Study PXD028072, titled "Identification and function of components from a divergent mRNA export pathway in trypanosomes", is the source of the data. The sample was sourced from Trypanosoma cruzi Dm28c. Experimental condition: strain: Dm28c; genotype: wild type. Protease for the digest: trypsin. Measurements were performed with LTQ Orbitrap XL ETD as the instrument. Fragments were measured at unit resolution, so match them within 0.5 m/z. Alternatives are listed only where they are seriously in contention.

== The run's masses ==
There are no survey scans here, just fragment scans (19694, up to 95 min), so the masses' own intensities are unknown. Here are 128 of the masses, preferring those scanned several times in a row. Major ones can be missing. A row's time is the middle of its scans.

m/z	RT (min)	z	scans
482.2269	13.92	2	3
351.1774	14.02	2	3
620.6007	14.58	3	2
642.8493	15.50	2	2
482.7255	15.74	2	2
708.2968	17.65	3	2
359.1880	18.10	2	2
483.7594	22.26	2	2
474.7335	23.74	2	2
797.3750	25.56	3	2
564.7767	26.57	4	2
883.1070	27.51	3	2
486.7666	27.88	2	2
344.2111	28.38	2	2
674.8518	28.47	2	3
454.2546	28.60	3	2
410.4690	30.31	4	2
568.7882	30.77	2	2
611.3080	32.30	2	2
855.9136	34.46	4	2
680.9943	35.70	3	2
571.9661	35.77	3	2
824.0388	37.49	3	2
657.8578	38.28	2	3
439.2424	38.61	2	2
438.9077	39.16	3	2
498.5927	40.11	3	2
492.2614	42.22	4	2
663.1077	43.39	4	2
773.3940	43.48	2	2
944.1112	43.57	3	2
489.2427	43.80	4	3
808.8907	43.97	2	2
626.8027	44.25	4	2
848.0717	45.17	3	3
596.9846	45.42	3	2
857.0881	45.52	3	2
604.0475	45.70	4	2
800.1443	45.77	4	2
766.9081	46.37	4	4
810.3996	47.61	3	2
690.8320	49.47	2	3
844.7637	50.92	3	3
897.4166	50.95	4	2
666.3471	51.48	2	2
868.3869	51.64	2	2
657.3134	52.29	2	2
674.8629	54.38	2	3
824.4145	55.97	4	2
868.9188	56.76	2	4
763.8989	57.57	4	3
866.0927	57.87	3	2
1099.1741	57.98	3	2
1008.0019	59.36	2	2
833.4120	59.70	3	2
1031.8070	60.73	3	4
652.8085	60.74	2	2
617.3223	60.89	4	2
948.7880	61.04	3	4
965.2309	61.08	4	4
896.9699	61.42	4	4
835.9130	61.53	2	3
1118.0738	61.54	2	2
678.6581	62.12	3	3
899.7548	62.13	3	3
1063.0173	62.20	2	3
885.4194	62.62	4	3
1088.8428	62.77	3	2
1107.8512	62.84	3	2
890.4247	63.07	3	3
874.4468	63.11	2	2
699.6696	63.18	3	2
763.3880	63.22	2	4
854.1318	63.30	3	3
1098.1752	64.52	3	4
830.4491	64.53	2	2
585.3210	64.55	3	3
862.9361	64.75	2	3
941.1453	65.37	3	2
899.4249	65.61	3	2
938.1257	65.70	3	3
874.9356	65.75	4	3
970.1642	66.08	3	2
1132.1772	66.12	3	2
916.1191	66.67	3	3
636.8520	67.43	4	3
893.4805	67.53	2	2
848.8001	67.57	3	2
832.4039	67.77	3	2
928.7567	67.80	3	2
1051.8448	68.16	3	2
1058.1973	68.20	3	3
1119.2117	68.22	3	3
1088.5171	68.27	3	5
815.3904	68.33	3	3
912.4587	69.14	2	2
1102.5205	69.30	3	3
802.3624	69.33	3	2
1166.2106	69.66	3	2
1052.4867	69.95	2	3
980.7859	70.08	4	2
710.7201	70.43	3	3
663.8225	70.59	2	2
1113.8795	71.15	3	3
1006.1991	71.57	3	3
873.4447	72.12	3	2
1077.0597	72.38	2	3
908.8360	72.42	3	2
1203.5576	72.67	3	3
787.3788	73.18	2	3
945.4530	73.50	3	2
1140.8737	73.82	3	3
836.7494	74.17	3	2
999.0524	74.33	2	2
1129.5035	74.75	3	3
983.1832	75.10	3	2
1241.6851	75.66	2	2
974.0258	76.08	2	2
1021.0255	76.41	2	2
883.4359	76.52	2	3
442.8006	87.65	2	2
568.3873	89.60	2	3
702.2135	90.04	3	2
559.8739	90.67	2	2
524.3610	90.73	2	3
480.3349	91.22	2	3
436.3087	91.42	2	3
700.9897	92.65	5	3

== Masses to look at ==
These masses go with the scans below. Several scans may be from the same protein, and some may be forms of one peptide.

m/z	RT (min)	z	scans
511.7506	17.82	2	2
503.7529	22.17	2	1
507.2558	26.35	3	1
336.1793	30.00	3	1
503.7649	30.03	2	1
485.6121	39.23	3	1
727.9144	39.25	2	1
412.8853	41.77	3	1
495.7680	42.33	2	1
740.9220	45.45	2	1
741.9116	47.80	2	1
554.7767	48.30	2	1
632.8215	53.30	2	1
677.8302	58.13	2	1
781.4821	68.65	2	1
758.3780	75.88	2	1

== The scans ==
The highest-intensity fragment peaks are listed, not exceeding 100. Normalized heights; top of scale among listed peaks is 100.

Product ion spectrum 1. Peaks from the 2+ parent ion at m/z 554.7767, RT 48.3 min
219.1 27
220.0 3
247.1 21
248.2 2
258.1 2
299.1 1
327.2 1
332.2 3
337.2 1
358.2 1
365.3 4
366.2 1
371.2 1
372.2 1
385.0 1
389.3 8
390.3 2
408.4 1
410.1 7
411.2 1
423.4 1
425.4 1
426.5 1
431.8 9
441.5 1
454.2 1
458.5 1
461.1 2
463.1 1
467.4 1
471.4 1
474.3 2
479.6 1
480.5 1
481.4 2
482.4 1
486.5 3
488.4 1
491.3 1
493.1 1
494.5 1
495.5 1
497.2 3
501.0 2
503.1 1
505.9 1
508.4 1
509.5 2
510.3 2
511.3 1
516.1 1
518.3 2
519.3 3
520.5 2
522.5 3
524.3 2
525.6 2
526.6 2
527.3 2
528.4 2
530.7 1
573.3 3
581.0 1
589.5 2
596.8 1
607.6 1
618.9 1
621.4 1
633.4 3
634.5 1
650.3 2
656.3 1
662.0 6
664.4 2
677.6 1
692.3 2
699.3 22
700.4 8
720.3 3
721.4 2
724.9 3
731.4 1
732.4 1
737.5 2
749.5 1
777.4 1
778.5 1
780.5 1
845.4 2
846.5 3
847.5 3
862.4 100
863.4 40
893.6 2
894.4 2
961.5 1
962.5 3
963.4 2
Fragment assignments:
| m/z | ion |
|---|---|
| 332.2 | y3 |
| 389.3 | y4 |
| 699.3 | y6 |
| 862.4 | y7 |
| 431.8 | y7++ |
| 247.1 | b2 |
| 410.1 | b3 |
| 573.3 | b4 |
| 720.3 | b5 |
| 962.5 | b8 |
| 518.3 | y5-H2O |
| 519.3 | y5-NH3 |
| 219.1 | a2 |
| 390.3 | y4 13C |
| 411.2 | b3 13C |
| 700.4 | y6 13C |
| 863.4 | y7 13C |
| 963.4 | b8 13C |
ID: FVYYFGGQK
P(correct): 99%
Also possible: none found
Source protein: Pyruvate, phosphate dikinase (ppdk2, Q9GN79)

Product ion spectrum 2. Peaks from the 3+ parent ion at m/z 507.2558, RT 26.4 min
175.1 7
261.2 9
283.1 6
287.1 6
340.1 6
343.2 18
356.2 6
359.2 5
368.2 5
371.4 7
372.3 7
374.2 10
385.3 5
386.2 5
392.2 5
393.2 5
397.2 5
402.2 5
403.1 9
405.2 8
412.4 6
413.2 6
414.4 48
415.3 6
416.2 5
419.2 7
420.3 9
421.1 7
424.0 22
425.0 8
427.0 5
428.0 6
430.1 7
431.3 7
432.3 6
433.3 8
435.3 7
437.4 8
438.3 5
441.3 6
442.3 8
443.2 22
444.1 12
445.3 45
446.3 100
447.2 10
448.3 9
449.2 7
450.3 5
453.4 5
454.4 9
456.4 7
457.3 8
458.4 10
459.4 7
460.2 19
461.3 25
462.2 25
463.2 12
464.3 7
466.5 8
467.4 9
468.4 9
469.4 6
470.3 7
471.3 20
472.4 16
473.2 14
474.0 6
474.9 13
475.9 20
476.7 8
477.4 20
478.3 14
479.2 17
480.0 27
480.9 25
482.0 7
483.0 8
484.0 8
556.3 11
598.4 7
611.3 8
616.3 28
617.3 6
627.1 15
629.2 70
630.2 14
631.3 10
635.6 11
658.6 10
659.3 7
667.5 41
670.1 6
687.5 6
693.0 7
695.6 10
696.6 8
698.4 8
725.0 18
Fragment assignments:
| m/z | ion |
|---|---|
| 261.2 | y3 |
| 374.2 | y4 |
| 616.3 | y6 |
| 446.3 | y8++ |
| 667.5 | y12++ |
| 445.3 | y12+++ |
| 725.0 | y13++ |
| 629.2 | b6 |
| 617.3 | y6 13C |
| 630.2 | b6 13C |
ID: ADGNRDM[+15.9949]KELLGGK
P(correct): 99%
Also possible: none found
Source protein: Pyruvate, phosphate dikinase (ppdk2, Q9GN79)

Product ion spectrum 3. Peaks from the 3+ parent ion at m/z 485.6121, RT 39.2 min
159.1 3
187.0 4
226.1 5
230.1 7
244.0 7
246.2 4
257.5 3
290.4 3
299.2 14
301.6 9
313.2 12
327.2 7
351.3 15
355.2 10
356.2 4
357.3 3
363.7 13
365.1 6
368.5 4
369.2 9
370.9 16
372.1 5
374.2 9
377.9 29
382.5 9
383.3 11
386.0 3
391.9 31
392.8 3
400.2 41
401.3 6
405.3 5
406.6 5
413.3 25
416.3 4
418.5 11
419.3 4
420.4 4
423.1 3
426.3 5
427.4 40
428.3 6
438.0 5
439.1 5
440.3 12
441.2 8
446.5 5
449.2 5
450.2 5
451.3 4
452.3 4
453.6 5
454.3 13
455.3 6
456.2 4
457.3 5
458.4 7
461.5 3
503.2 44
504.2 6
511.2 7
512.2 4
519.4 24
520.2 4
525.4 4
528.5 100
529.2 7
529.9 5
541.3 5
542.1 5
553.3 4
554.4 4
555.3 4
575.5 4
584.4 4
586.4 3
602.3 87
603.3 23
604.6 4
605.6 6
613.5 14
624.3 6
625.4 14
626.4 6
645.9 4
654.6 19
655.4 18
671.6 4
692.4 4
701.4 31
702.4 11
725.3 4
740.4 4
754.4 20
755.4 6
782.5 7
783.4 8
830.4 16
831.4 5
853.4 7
Fragment assignments:
| m/z | ion |
|---|---|
| 246.2 | y2 |
| 374.2 | y3 |
| 503.2 | y4 |
| 602.3 | y5 |
| 701.4 | y6 |
| 351.3 | y6++ |
| 830.4 | y7 |
| 528.5 | y9++ |
| 613.5 | y11++ |
| 230.1 | b2 |
| 400.2 | b4 |
| 625.4 | b6 |
| 313.2 | b6++ |
| 754.4 | b7 |
| 377.9 | b7++ |
| 853.4 | b8 |
| 427.4 | b8++ |
| 519.4 | y9-H2O++ |
| 418.5 | b8-H2O++ |
| 401.3 | b4 13C |
| 504.2 | y4 13C |
| 603.3 | y5 13C |
| 626.4 | b6 13C |
| 702.4 | y6 13C |
| 755.4 | b7 13C |
| 831.4 | y7 13C |
ID: TKGLPQEVVEQVK
P(correct): 99%
Also possible: none found
Source protein: Pyruvate, phosphate dikinase (ppdk2, Q9GN79)

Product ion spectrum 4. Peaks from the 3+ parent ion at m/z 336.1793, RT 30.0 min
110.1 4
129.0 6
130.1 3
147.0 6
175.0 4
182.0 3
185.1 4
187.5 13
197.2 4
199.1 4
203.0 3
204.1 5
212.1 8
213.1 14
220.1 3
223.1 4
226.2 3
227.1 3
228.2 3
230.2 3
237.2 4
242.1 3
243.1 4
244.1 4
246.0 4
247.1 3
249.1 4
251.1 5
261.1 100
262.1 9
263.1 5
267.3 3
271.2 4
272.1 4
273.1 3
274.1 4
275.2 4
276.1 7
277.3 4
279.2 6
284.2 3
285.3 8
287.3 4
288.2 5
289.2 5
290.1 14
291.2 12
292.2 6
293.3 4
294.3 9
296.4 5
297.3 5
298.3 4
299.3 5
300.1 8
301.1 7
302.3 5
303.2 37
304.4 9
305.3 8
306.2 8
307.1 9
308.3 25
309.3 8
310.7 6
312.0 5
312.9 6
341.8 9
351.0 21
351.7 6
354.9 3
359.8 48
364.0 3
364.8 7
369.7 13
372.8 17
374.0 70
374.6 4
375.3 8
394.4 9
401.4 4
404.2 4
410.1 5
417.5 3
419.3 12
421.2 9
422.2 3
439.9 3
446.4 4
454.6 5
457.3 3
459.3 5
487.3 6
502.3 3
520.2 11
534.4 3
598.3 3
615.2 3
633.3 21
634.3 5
Fragment assignments:
| m/z | ion |
|---|---|
| 147.0 | y1 |
| 204.1 | y2 |
| 261.1 | y3 |
| 487.3 | y5 |
| 372.8 | y7++ |
| 520.2 | b4 |
| 633.3 | b5 |
| 374.0 | b6++ or y4 |
| 634.3 | b5 13C |
ID: DM[+15.9949]KELLGGK
P(correct): 99%
Also possible: none found
Source protein: Pyruvate, phosphate dikinase (ppdk2, Q9GN79)

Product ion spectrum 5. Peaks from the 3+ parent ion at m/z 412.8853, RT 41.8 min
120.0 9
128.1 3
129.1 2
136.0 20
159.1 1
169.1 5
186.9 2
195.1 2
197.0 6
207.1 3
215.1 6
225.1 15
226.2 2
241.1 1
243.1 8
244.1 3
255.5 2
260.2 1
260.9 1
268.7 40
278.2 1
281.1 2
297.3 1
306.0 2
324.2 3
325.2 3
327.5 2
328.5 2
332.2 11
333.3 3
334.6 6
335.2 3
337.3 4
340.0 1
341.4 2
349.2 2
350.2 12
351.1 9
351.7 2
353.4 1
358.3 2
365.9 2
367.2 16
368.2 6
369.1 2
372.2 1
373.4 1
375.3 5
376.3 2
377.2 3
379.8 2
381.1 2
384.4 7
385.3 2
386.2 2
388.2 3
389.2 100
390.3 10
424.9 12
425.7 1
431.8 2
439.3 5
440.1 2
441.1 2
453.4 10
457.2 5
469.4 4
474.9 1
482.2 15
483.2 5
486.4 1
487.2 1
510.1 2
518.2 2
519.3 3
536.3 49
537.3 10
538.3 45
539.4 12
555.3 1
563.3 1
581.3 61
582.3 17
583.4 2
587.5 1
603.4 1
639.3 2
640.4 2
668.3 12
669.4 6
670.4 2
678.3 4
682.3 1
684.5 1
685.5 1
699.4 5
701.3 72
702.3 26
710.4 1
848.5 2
Against scan 1, this peptide measures about 128.10 Da heavier. Recurring here: that scan's y3, y4 and y6. Moved by the same mass: that scan's b2 to 375.3 (b3 here), b3 to 538.3 (b4 here), b4 to 701.3 (b5 here), b5 to 848.5 (b6 here).
Fragment assignments:
| m/z | ion |
|---|---|
| 332.2 | y3 |
| 389.2 | y4 |
| 195.1 | y4++ |
| 536.3 | y5 |
| 268.7 | y5++ |
| 699.4 | y6 |
| 350.2 | y6++ |
| 375.3 | b3 |
| 538.3 | b4 |
| 701.3 | b5 |
| 848.5 | b6 |
| 424.9 | b6++ |
| 453.4 | b7++ |
| 482.2 | b8++ |
| 519.3 | y5-NH3 |
| 120.0 | imm(F) |
| 136.0 | imm(Y) |
| 376.3 | b3 13C |
| 390.3 | y4 13C |
| 537.3 | y5 13C |
| 539.4 | b4 13C |
| 702.3 | b5 13C |
ID: KFVYYFGGQK
P(correct): 99%
Also possible: none found
Source protein: Pyruvate, phosphate dikinase (ppdk2, Q9GN79)

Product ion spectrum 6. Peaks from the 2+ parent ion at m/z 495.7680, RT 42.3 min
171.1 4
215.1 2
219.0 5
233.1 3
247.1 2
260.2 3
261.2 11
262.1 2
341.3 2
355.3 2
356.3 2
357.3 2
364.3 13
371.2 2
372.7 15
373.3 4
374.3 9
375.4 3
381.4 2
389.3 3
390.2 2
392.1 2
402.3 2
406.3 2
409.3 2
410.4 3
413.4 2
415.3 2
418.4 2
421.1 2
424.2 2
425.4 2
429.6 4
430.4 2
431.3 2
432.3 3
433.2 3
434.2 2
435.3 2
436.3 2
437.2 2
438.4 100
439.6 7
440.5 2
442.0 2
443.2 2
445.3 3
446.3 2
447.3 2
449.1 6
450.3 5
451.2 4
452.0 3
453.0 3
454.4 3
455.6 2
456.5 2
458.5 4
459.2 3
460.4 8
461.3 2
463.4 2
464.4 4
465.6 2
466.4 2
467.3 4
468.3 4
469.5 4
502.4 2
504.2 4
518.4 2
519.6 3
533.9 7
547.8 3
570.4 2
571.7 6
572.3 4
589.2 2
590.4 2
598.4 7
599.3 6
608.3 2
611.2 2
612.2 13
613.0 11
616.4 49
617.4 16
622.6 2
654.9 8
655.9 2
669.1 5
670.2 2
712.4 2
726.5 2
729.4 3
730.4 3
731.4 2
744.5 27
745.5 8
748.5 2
Relative to scan 4, the neutral mass is about 15.99 Da lighter. Shared peaks include scan 4's y3 and y7++. Moved by the same mass: that scan's b4 to 504.2.
Fragment assignments:
| m/z | ion |
|---|---|
| 261.2 | y3 |
| 374.3 | y4 |
| 616.4 | y6 |
| 744.5 | y7 |
| 372.7 | y7++ |
| 438.4 | y8++ |
| 247.1 | b2 |
| 504.2 | b4 |
| 730.4 | b6 |
| 598.4 | y6-H2O |
| 375.4 | y4 13C |
| 745.5 | y7 13C |
ID: DMKELLGGK
P(correct): 99%
Also possible: none found
Source protein: Pyruvate, phosphate dikinase (ppdk2, Q9GN79)

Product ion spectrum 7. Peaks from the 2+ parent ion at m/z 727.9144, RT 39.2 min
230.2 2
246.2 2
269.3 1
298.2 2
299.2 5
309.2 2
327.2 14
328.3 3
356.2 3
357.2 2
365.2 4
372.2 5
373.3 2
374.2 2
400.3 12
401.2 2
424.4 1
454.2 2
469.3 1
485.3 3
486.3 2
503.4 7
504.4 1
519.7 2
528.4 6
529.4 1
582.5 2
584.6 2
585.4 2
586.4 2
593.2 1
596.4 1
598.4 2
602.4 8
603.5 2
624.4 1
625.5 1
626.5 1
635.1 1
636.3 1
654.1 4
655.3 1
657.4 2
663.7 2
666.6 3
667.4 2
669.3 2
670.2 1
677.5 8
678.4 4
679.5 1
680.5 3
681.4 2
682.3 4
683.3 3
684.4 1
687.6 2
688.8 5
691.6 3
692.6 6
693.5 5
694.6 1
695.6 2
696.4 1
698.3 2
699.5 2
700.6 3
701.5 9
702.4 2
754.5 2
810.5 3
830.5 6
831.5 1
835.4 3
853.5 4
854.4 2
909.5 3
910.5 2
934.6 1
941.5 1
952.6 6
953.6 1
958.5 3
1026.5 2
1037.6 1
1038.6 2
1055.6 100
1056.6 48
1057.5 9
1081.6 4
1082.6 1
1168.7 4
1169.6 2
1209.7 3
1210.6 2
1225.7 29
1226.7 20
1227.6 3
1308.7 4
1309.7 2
The same neutral mass as scan 3, in a different charge state and at about the same time. The peaks in common include that scan's b4, b8, y4, y5, y6, y7 and y9++.
Fragment assignments:
| m/z | ion |
|---|---|
| 503.4 | y4 |
| 602.4 | y5 |
| 701.5 | y6 |
| 830.5 | y7 |
| 958.5 | y8 |
| 1055.6 | y9 |
| 528.4 | y9++ |
| 1168.7 | y10 |
| 1225.7 | y11 |
| 677.5 | y12++ |
| 400.3 | b4 |
| 853.5 | b8 |
| 952.6 | b9 |
| 1081.6 | b10 |
| 1209.7 | b11 |
| 1308.7 | b12 |
| 356.2 | y3-H2O |
| 485.3 | y4-H2O |
| 1038.6 | y9-NH3 |
| 835.4 | b8-H2O |
| 372.2 | a4 |
| 401.2 | b4 13C |
| 504.4 | y4 13C |
| 603.5 | y5 13C |
| 702.4 | y6 13C |
| 831.5 | y7 13C |
| 854.4 | b8 13C |
| 953.6 | b9 13C |
| 1056.6 | y9 13C |
| 1082.6 | b10 13C |
| 1169.6 | y10 13C |
| 1210.6 | b11 13C |
| 1226.7 | y11 13C |
| 1309.7 | b12 13C |
ID: TKGLPQEVVEQVK
P(correct): 99%
Also possible: none found
Source protein: Pyruvate, phosphate dikinase (ppdk2, Q9GN79)

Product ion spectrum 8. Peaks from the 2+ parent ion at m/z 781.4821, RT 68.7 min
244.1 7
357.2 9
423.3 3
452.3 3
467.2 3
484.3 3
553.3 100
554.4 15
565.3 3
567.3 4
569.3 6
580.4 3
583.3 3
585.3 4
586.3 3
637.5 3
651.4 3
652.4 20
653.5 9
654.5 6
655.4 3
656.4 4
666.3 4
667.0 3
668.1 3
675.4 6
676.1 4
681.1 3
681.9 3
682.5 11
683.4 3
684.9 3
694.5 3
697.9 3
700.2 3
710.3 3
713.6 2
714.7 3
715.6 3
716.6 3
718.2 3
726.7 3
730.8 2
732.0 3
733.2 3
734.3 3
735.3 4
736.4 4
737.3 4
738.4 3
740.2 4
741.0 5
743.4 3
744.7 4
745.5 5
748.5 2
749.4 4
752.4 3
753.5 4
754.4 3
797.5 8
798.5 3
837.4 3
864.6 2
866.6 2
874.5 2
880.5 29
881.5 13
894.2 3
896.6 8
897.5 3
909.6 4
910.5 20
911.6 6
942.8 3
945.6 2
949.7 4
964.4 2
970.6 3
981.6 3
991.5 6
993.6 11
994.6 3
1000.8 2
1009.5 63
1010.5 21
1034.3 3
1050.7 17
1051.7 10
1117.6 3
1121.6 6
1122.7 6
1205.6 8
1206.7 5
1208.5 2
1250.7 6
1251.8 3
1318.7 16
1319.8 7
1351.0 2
Fragment assignments:
| m/z | ion |
|---|---|
| 244.1 | y2 |
| 357.2 | y3 |
| 553.3 | y5 |
| 652.4 | y6 |
| 880.5 | y8 |
| 993.6 | y9 |
| 1050.7 | y10 |
| 1121.6 | y11 |
| 1250.7 | y12 |
| 569.3 | b6 |
| 682.5 | b7 |
| 797.5 | b8 |
| 910.5 | b9 |
| 1009.5 | b10 |
| 1205.6 | b12 |
| 1318.7 | b13 |
| 748.5 | y7-NH3 |
| 423.3 | b4-H2O |
| 991.5 | b10-H2O |
| 484.3 | a5 |
| 981.6 | a10 |
| 554.4 | y5 13C |
| 653.5 | y6 13C |
| 683.4 | b7 13C |
| 798.5 | b8 13C |
| 881.5 | y8 13C |
| 911.6 | b9 13C |
| 994.6 | y9 13C |
| 1010.5 | b10 13C |
| 1051.7 | y10 13C |
| 1206.7 | b12 13C |
| 1251.8 | y12 13C |
| 1319.8 | b13 13C |
ID: LVVEAGLDLVPVLPK
P(correct): 99%
Also possible: none found
Source protein: uracil phosphoribosyltransferase (TCDM_07304, V5BA93)

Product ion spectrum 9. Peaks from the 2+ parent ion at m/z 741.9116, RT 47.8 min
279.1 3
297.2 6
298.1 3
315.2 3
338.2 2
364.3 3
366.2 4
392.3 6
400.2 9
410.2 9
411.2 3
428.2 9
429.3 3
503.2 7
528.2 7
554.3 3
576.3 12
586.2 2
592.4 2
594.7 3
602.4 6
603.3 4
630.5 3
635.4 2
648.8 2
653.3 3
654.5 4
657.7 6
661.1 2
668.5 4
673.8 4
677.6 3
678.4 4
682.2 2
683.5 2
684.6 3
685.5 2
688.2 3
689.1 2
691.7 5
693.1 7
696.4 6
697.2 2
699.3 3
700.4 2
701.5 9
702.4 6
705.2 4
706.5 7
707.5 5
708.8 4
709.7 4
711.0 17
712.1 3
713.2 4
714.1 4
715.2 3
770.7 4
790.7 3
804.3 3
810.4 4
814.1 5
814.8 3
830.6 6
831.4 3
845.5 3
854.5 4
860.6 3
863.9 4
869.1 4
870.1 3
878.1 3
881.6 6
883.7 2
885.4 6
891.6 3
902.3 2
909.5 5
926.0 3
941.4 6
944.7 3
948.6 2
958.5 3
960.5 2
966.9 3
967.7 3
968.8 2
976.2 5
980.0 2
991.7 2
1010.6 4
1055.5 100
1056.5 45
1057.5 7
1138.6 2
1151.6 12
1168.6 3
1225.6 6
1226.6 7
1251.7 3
Fragment assignments:
| m/z | ion |
|---|---|
| 503.2 | y4 |
| 602.4 | y5 |
| 701.5 | y6 |
| 958.5 | y8 |
| 1055.5 | y9 |
| 1168.6 | y10 |
| 1225.6 | y11 |
| 315.2 | b3 |
| 428.2 | b4 |
| 653.3 | b6 |
| 881.6 | b8 |
| 683.5 | y6-H2O |
| 1151.6 | y10-NH3 |
| 297.2 | b3-H2O |
| 410.2 | b4-H2O |
| 635.4 | b6-H2O |
| 400.2 | a4 |
| 576.3 | y10-H2O++ or y10-NH3++ |
| 429.3 | b4 13C |
| 1056.5 | y9 13C |
ID: [+27.9949]-TKGLPQEVVEQVK
P(correct): 45%
Also possible: T[+27.9949]KGLPQEVVEQVK, 45%
The peaks do not settle the modification site.
Source protein: Pyruvate, phosphate dikinase (ppdk2, Q9GN79)

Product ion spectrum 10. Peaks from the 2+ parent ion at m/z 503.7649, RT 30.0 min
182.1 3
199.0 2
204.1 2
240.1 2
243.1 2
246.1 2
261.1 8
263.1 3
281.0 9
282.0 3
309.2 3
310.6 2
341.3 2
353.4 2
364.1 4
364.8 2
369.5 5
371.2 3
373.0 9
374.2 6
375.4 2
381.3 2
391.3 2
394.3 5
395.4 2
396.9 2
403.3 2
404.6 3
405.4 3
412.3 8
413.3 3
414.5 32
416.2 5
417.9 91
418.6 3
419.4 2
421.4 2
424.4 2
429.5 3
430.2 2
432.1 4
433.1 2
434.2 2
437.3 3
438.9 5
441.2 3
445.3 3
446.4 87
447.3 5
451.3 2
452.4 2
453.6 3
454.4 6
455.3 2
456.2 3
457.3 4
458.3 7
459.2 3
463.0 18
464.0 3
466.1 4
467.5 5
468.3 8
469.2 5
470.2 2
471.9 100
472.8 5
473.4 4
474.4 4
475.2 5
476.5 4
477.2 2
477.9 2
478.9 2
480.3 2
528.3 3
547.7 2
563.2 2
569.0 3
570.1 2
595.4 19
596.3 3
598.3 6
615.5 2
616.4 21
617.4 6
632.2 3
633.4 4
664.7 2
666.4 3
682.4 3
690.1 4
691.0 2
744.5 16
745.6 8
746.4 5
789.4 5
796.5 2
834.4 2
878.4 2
The same neutral mass as scan 4, in a different charge state and at about the same time. Shared peaks include scan 4's b5, y2 and y3.
Fragment assignments:
| m/z | ion |
|---|---|
| 204.1 | y2 |
| 261.1 | y3 |
| 616.4 | y6 |
| 744.5 | y7 |
| 446.4 | y8++ |
| 263.1 | b2 |
| 391.3 | b3 |
| 633.4 | b5 |
| 373.0 | b3-H2O or y7++ |
| 617.4 | y6 13C |
| 745.6 | y7 13C |
ID: DM[+15.9949]KELLGGK
P(correct): 95%
Also possible: none found
Source protein: Pyruvate, phosphate dikinase (ppdk2, Q9GN79)

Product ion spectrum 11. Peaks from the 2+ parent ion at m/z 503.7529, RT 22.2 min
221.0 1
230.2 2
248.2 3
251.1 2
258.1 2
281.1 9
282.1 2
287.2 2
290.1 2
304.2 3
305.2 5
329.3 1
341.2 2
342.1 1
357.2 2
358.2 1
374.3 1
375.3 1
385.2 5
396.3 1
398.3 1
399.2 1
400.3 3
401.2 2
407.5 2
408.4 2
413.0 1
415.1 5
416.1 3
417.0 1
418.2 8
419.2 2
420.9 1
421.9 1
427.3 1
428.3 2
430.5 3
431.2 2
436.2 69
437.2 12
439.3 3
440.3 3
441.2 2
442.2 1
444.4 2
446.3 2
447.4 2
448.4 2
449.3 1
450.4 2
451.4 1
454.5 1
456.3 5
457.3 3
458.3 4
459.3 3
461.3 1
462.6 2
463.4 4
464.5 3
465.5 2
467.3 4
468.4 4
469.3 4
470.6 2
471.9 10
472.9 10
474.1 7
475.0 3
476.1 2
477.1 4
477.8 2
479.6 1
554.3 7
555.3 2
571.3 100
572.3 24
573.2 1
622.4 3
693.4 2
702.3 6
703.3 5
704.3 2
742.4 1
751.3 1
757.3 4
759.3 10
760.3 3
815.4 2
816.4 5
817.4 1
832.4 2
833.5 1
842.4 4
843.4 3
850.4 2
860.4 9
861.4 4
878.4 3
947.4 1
Fragment assignments:
| m/z | ion |
|---|---|
| 248.2 | y2 |
| 305.2 | y3 |
| 436.2 | y4 |
| 622.4 | y6 |
| 385.2 | b3 |
| 456.3 | b4 |
| 571.3 | b5 |
| 702.3 | b6 |
| 759.3 | b7 |
| 860.4 | b8 |
| 418.2 | y4-H2O |
| 439.3 | b4-NH3 |
| 554.3 | b5-NH3 |
| 842.4 | b8-H2O |
| 357.2 | a3 |
| 437.2 | y4 13C |
| 555.3 | b5-NH3 13C |
| 572.3 | b5 13C |
| 760.3 | b7 13C |
| 861.4 | b8 13C |
ID: RVEADMGTK
P(correct): 99%
Also possible: none found
Source protein: Pyruvate, phosphate dikinase (ppdk2, Q9GN79)

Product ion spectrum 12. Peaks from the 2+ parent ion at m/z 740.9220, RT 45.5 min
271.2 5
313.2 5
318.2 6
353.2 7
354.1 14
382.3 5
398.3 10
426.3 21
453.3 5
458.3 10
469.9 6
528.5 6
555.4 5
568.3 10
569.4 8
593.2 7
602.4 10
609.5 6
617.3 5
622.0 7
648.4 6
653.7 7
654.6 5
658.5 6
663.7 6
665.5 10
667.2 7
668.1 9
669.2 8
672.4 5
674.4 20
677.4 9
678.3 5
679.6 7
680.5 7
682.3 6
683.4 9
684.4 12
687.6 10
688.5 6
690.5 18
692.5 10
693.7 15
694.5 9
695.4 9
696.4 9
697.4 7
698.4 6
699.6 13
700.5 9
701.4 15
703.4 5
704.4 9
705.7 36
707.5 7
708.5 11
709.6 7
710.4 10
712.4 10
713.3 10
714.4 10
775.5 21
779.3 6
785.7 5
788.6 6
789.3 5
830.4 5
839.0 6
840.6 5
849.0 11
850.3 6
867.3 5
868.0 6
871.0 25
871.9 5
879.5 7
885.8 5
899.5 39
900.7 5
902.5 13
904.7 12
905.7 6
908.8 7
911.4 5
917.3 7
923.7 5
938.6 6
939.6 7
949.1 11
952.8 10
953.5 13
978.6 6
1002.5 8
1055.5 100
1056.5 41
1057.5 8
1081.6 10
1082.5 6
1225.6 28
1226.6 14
Compared with scan 3, the neutral mass is about 26.01 Da heavier. Shared peaks include that scan's y5, y6 and y7. Shifted by that mass: scan 3's b4 to 426.3, b8 to 879.5.
Fragment assignments:
| m/z | ion |
|---|---|
| 602.4 | y5 |
| 701.4 | y6 |
| 830.4 | y7 |
| 1055.5 | y9 |
| 1225.6 | y11 |
| 677.4 | y12++ |
| 313.2 | b3 |
| 426.3 | b4 |
| 879.5 | b8 |
| 978.6 | b9 |
| 683.4 | y6-H2O |
| 684.4 | y6-NH3 |
| 398.3 | a4 |
| 1056.5 | y9 13C |
| 1226.6 | y11 13C |
ID: [+26.0157]-TKGLPQEVVEQVK
P(correct): 85%
Also possible: none found
Source protein: Pyruvate, phosphate dikinase (ppdk2, Q9GN79)

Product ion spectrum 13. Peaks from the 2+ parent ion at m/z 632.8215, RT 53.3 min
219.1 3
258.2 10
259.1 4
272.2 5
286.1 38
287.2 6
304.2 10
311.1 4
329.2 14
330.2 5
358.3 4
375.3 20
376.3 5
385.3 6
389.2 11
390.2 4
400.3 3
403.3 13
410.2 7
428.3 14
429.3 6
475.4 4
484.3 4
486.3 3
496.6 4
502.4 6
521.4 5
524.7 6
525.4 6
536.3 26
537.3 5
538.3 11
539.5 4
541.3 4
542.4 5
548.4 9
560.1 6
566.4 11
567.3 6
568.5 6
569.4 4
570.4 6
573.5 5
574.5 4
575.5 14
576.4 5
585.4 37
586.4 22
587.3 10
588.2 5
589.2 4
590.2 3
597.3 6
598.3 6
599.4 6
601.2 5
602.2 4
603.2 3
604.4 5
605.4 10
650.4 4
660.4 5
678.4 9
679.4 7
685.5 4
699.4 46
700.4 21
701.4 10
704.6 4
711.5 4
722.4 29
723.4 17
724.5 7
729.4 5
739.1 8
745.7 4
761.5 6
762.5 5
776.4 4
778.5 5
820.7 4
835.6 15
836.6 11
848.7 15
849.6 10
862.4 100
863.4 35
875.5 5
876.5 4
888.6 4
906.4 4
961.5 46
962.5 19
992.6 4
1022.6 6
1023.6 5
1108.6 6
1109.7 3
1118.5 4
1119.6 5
Against scan 5, this peptide measures about 27.99 Da heavier. The peaks in common include that scan's y4, y5 and y6. Moved by the same mass: that scan's b3 to 403.3, b4 to 566.4, b5 to 729.4, b6 to 876.5.
Fragment assignments:
| m/z | ion |
|---|---|
| 389.2 | y4 |
| 536.3 | y5 |
| 699.4 | y6 |
| 862.4 | y7 |
| 961.5 | y8 |
| 1108.6 | y9 |
| 304.2 | b2 |
| 403.3 | b3 |
| 566.4 | b4 |
| 729.4 | b5 |
| 876.5 | b6 |
| 1118.5 | b9 |
| 258.2 | y2-NH3 |
| 286.1 | b2-H2O |
| 385.3 | b3-H2O |
| 548.4 | b4-H2O |
| 375.3 | a3 |
| 538.3 | a4 |
| 390.2 | y4 13C |
| 537.3 | y5 13C |
| 700.4 | y6 13C |
| 863.4 | y7 13C |
| 962.5 | y8 13C |
| 1109.7 | y9 13C |
ID: [+27.9949]-KFVYYFGGQK
P(correct): 75%
Also possible: K[+27.9949]FVYYFGGQK, 5%
The peaks do not settle the modification site.
Source protein: Pyruvate, phosphate dikinase (ppdk2, Q9GN79), if the peptide is right

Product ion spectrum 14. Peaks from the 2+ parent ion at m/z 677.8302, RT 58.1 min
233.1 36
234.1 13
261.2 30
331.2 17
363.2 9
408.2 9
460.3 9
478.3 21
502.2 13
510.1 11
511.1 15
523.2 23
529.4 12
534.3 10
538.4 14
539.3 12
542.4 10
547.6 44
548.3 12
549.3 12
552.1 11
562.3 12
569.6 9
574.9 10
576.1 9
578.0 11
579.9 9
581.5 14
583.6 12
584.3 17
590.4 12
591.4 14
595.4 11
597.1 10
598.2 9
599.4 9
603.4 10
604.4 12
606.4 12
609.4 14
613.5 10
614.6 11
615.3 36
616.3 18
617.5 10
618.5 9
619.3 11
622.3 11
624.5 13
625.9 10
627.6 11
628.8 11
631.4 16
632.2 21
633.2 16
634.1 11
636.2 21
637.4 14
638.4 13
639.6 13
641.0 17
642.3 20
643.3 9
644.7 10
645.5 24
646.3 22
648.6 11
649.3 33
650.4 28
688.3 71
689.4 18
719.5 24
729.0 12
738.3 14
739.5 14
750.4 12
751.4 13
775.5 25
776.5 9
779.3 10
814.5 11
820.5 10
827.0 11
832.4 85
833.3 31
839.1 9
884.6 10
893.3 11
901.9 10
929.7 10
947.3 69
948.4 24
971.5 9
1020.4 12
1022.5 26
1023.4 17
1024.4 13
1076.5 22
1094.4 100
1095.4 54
Fragment assignments:
| m/z | ion |
|---|---|
| 234.1 | y2 |
| 363.2 | y3 |
| 478.3 | y4 |
| 591.4 | y5 |
| 688.3 | y6 |
| 832.4 | y8 |
| 947.3 | y9 |
| 1094.4 | y10 |
| 547.6 | y10++ |
| 261.2 | b2 |
| 408.2 | b3 |
| 523.2 | b4 |
| 1076.5 | y10-H2O |
| 562.3 | b5-H2O |
| 649.3 | b6-H2O |
| 233.1 | a2 |
| 689.4 | y6 13C |
| 833.3 | y8 13C |
| 948.4 | y9 13C |
| 1095.4 | y10 13C |
ID: FLFDGSPIDESK
P(correct): 99%
Also possible: none found
Source protein: Small ubiquitin protein (TCDM_14309, V5BLK4)

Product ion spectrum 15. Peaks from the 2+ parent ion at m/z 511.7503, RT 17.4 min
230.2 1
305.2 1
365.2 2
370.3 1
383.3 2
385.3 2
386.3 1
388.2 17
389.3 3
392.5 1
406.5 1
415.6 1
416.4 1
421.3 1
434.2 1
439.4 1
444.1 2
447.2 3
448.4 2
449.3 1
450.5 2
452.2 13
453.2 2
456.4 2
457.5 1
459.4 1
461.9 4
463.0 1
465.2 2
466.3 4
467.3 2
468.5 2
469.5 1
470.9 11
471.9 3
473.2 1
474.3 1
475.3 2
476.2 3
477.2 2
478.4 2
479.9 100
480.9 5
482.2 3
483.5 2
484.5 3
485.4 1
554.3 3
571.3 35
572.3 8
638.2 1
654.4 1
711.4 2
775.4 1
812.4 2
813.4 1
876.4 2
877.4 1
Against scan 11, this peptide measures about 15.99 Da heavier. Shared peaks include scan 11's b3 and b5. Shifted by that mass: scan 11's b8 to 876.4, y4 to 452.2.
Fragment assignments:
| m/z | ion |
|---|---|
| 452.2 | y4 |
| 385.3 | b3 |
| 571.3 | b5 |
| 388.2 | b7++ |
| 876.4 | b8 |
| 554.3 | b5-NH3 |
| 453.2 | y4 13C |
| 572.3 | b5 13C |
| 877.4 | b8 13C |
ID: RVEADM[+15.9949]GTK
P(correct): 99%
Also possible: none found
Source protein: Pyruvate, phosphate dikinase (ppdk2, Q9GN79)

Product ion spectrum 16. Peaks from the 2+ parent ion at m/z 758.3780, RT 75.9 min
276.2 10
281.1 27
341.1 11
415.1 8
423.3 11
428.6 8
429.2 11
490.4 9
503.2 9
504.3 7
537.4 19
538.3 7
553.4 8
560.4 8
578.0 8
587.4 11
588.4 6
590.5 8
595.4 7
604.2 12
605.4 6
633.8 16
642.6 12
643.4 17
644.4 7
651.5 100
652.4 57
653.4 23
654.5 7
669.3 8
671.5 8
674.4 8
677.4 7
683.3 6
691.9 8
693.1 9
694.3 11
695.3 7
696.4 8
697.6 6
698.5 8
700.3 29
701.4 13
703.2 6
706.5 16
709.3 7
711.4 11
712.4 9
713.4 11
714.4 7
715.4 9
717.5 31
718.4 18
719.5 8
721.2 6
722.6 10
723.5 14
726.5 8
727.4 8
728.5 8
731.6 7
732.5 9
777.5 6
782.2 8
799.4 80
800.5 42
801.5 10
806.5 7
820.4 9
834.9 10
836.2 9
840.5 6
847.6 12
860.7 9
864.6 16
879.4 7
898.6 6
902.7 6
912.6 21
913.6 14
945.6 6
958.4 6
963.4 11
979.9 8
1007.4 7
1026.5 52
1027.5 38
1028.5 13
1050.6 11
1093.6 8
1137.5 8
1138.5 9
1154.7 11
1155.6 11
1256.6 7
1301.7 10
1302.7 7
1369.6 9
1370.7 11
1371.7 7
Fragment assignments:
| m/z | ion |
|---|---|
| 423.3 | y3 |
| 537.4 | y4 |
| 799.4 | y6 |
| 912.6 | y7 |
| 1026.5 | y8 |
| 1154.7 | y9 |
| 578.0 | y9++ |
| 1301.7 | y10 |
| 651.5 | y10++ |
| 490.4 | b4 |
| 604.2 | b5 |
| 717.5 | b6 |
| 864.6 | b7 |
| 1093.6 | b9 |
| 1256.6 | b10 |
| 1369.6 | b11 |
| 1137.5 | y9-NH3 |
| 700.3 | b6-NH3 |
| 538.3 | y4 13C |
| 605.4 | b5 13C |
| 701.4 | b6-NH3 13C |
| 718.4 | b6 13C |
| 800.5 | y6 13C |
| 913.6 | y7 13C |
| 1027.5 | y8 13C |
| 1302.7 | y10 13C |
ID: DVFQNLFDNYLK
P(correct): 99%
Also possible: none found
Source protein: AAA+ ATPase domain-containing protein (TCDM_04123, V5B216)

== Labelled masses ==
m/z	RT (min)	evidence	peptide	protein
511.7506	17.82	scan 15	RVEADM[+15.9949]GTK	ppdk2
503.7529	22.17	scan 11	RVEADMGTK	ppdk2
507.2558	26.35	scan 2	ADGNRDM[+15.9949]KELLGGK	ppdk2
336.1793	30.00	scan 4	DM[+15.9949]KELLGGK	ppdk2
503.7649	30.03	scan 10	DM[+15.9949]KELLGGK	ppdk2
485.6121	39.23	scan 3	TKGLPQEVVEQVK	ppdk2
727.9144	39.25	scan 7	TKGLPQEVVEQVK	ppdk2
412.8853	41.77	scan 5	KFVYYFGGQK	ppdk2
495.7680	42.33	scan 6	DMKELLGGK	ppdk2
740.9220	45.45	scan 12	[+26.0157]-TKGLPQEVVEQVK	ppdk2
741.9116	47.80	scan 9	[+27.9949]-TKGLPQEVVEQVK (site uncertain)	ppdk2
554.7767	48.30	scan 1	FVYYFGGQK	ppdk2
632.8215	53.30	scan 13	[+27.9949]-KFVYYFGGQK (uncertain)	ppdk2, if the peptide is right
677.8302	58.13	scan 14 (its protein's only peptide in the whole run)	FLFDGSPIDESK	Small ubiquitin protein (V5BLK4) (rests on one peptide)
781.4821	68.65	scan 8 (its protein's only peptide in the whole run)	LVVEAGLDLVPVLPK	uracil phosphoribosyltransferase (V5BA93) (rests on one peptide)
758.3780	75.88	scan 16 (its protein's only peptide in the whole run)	DVFQNLFDNYLK	AAA+ ATPase domain-containing protein (V5B216) (rests on one peptide)

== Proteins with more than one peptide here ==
- Scans 1, 2, 3, 4, 5, 6, 7, 9, 10, 11, 12 and 15: 6 peptides of Pyruvate, phosphate dikinase (ppdk2, Q9GN79). These scans cover residues 5-28, 59-71 and 76-84 of its 913 residues. Scan 13 may belong here too.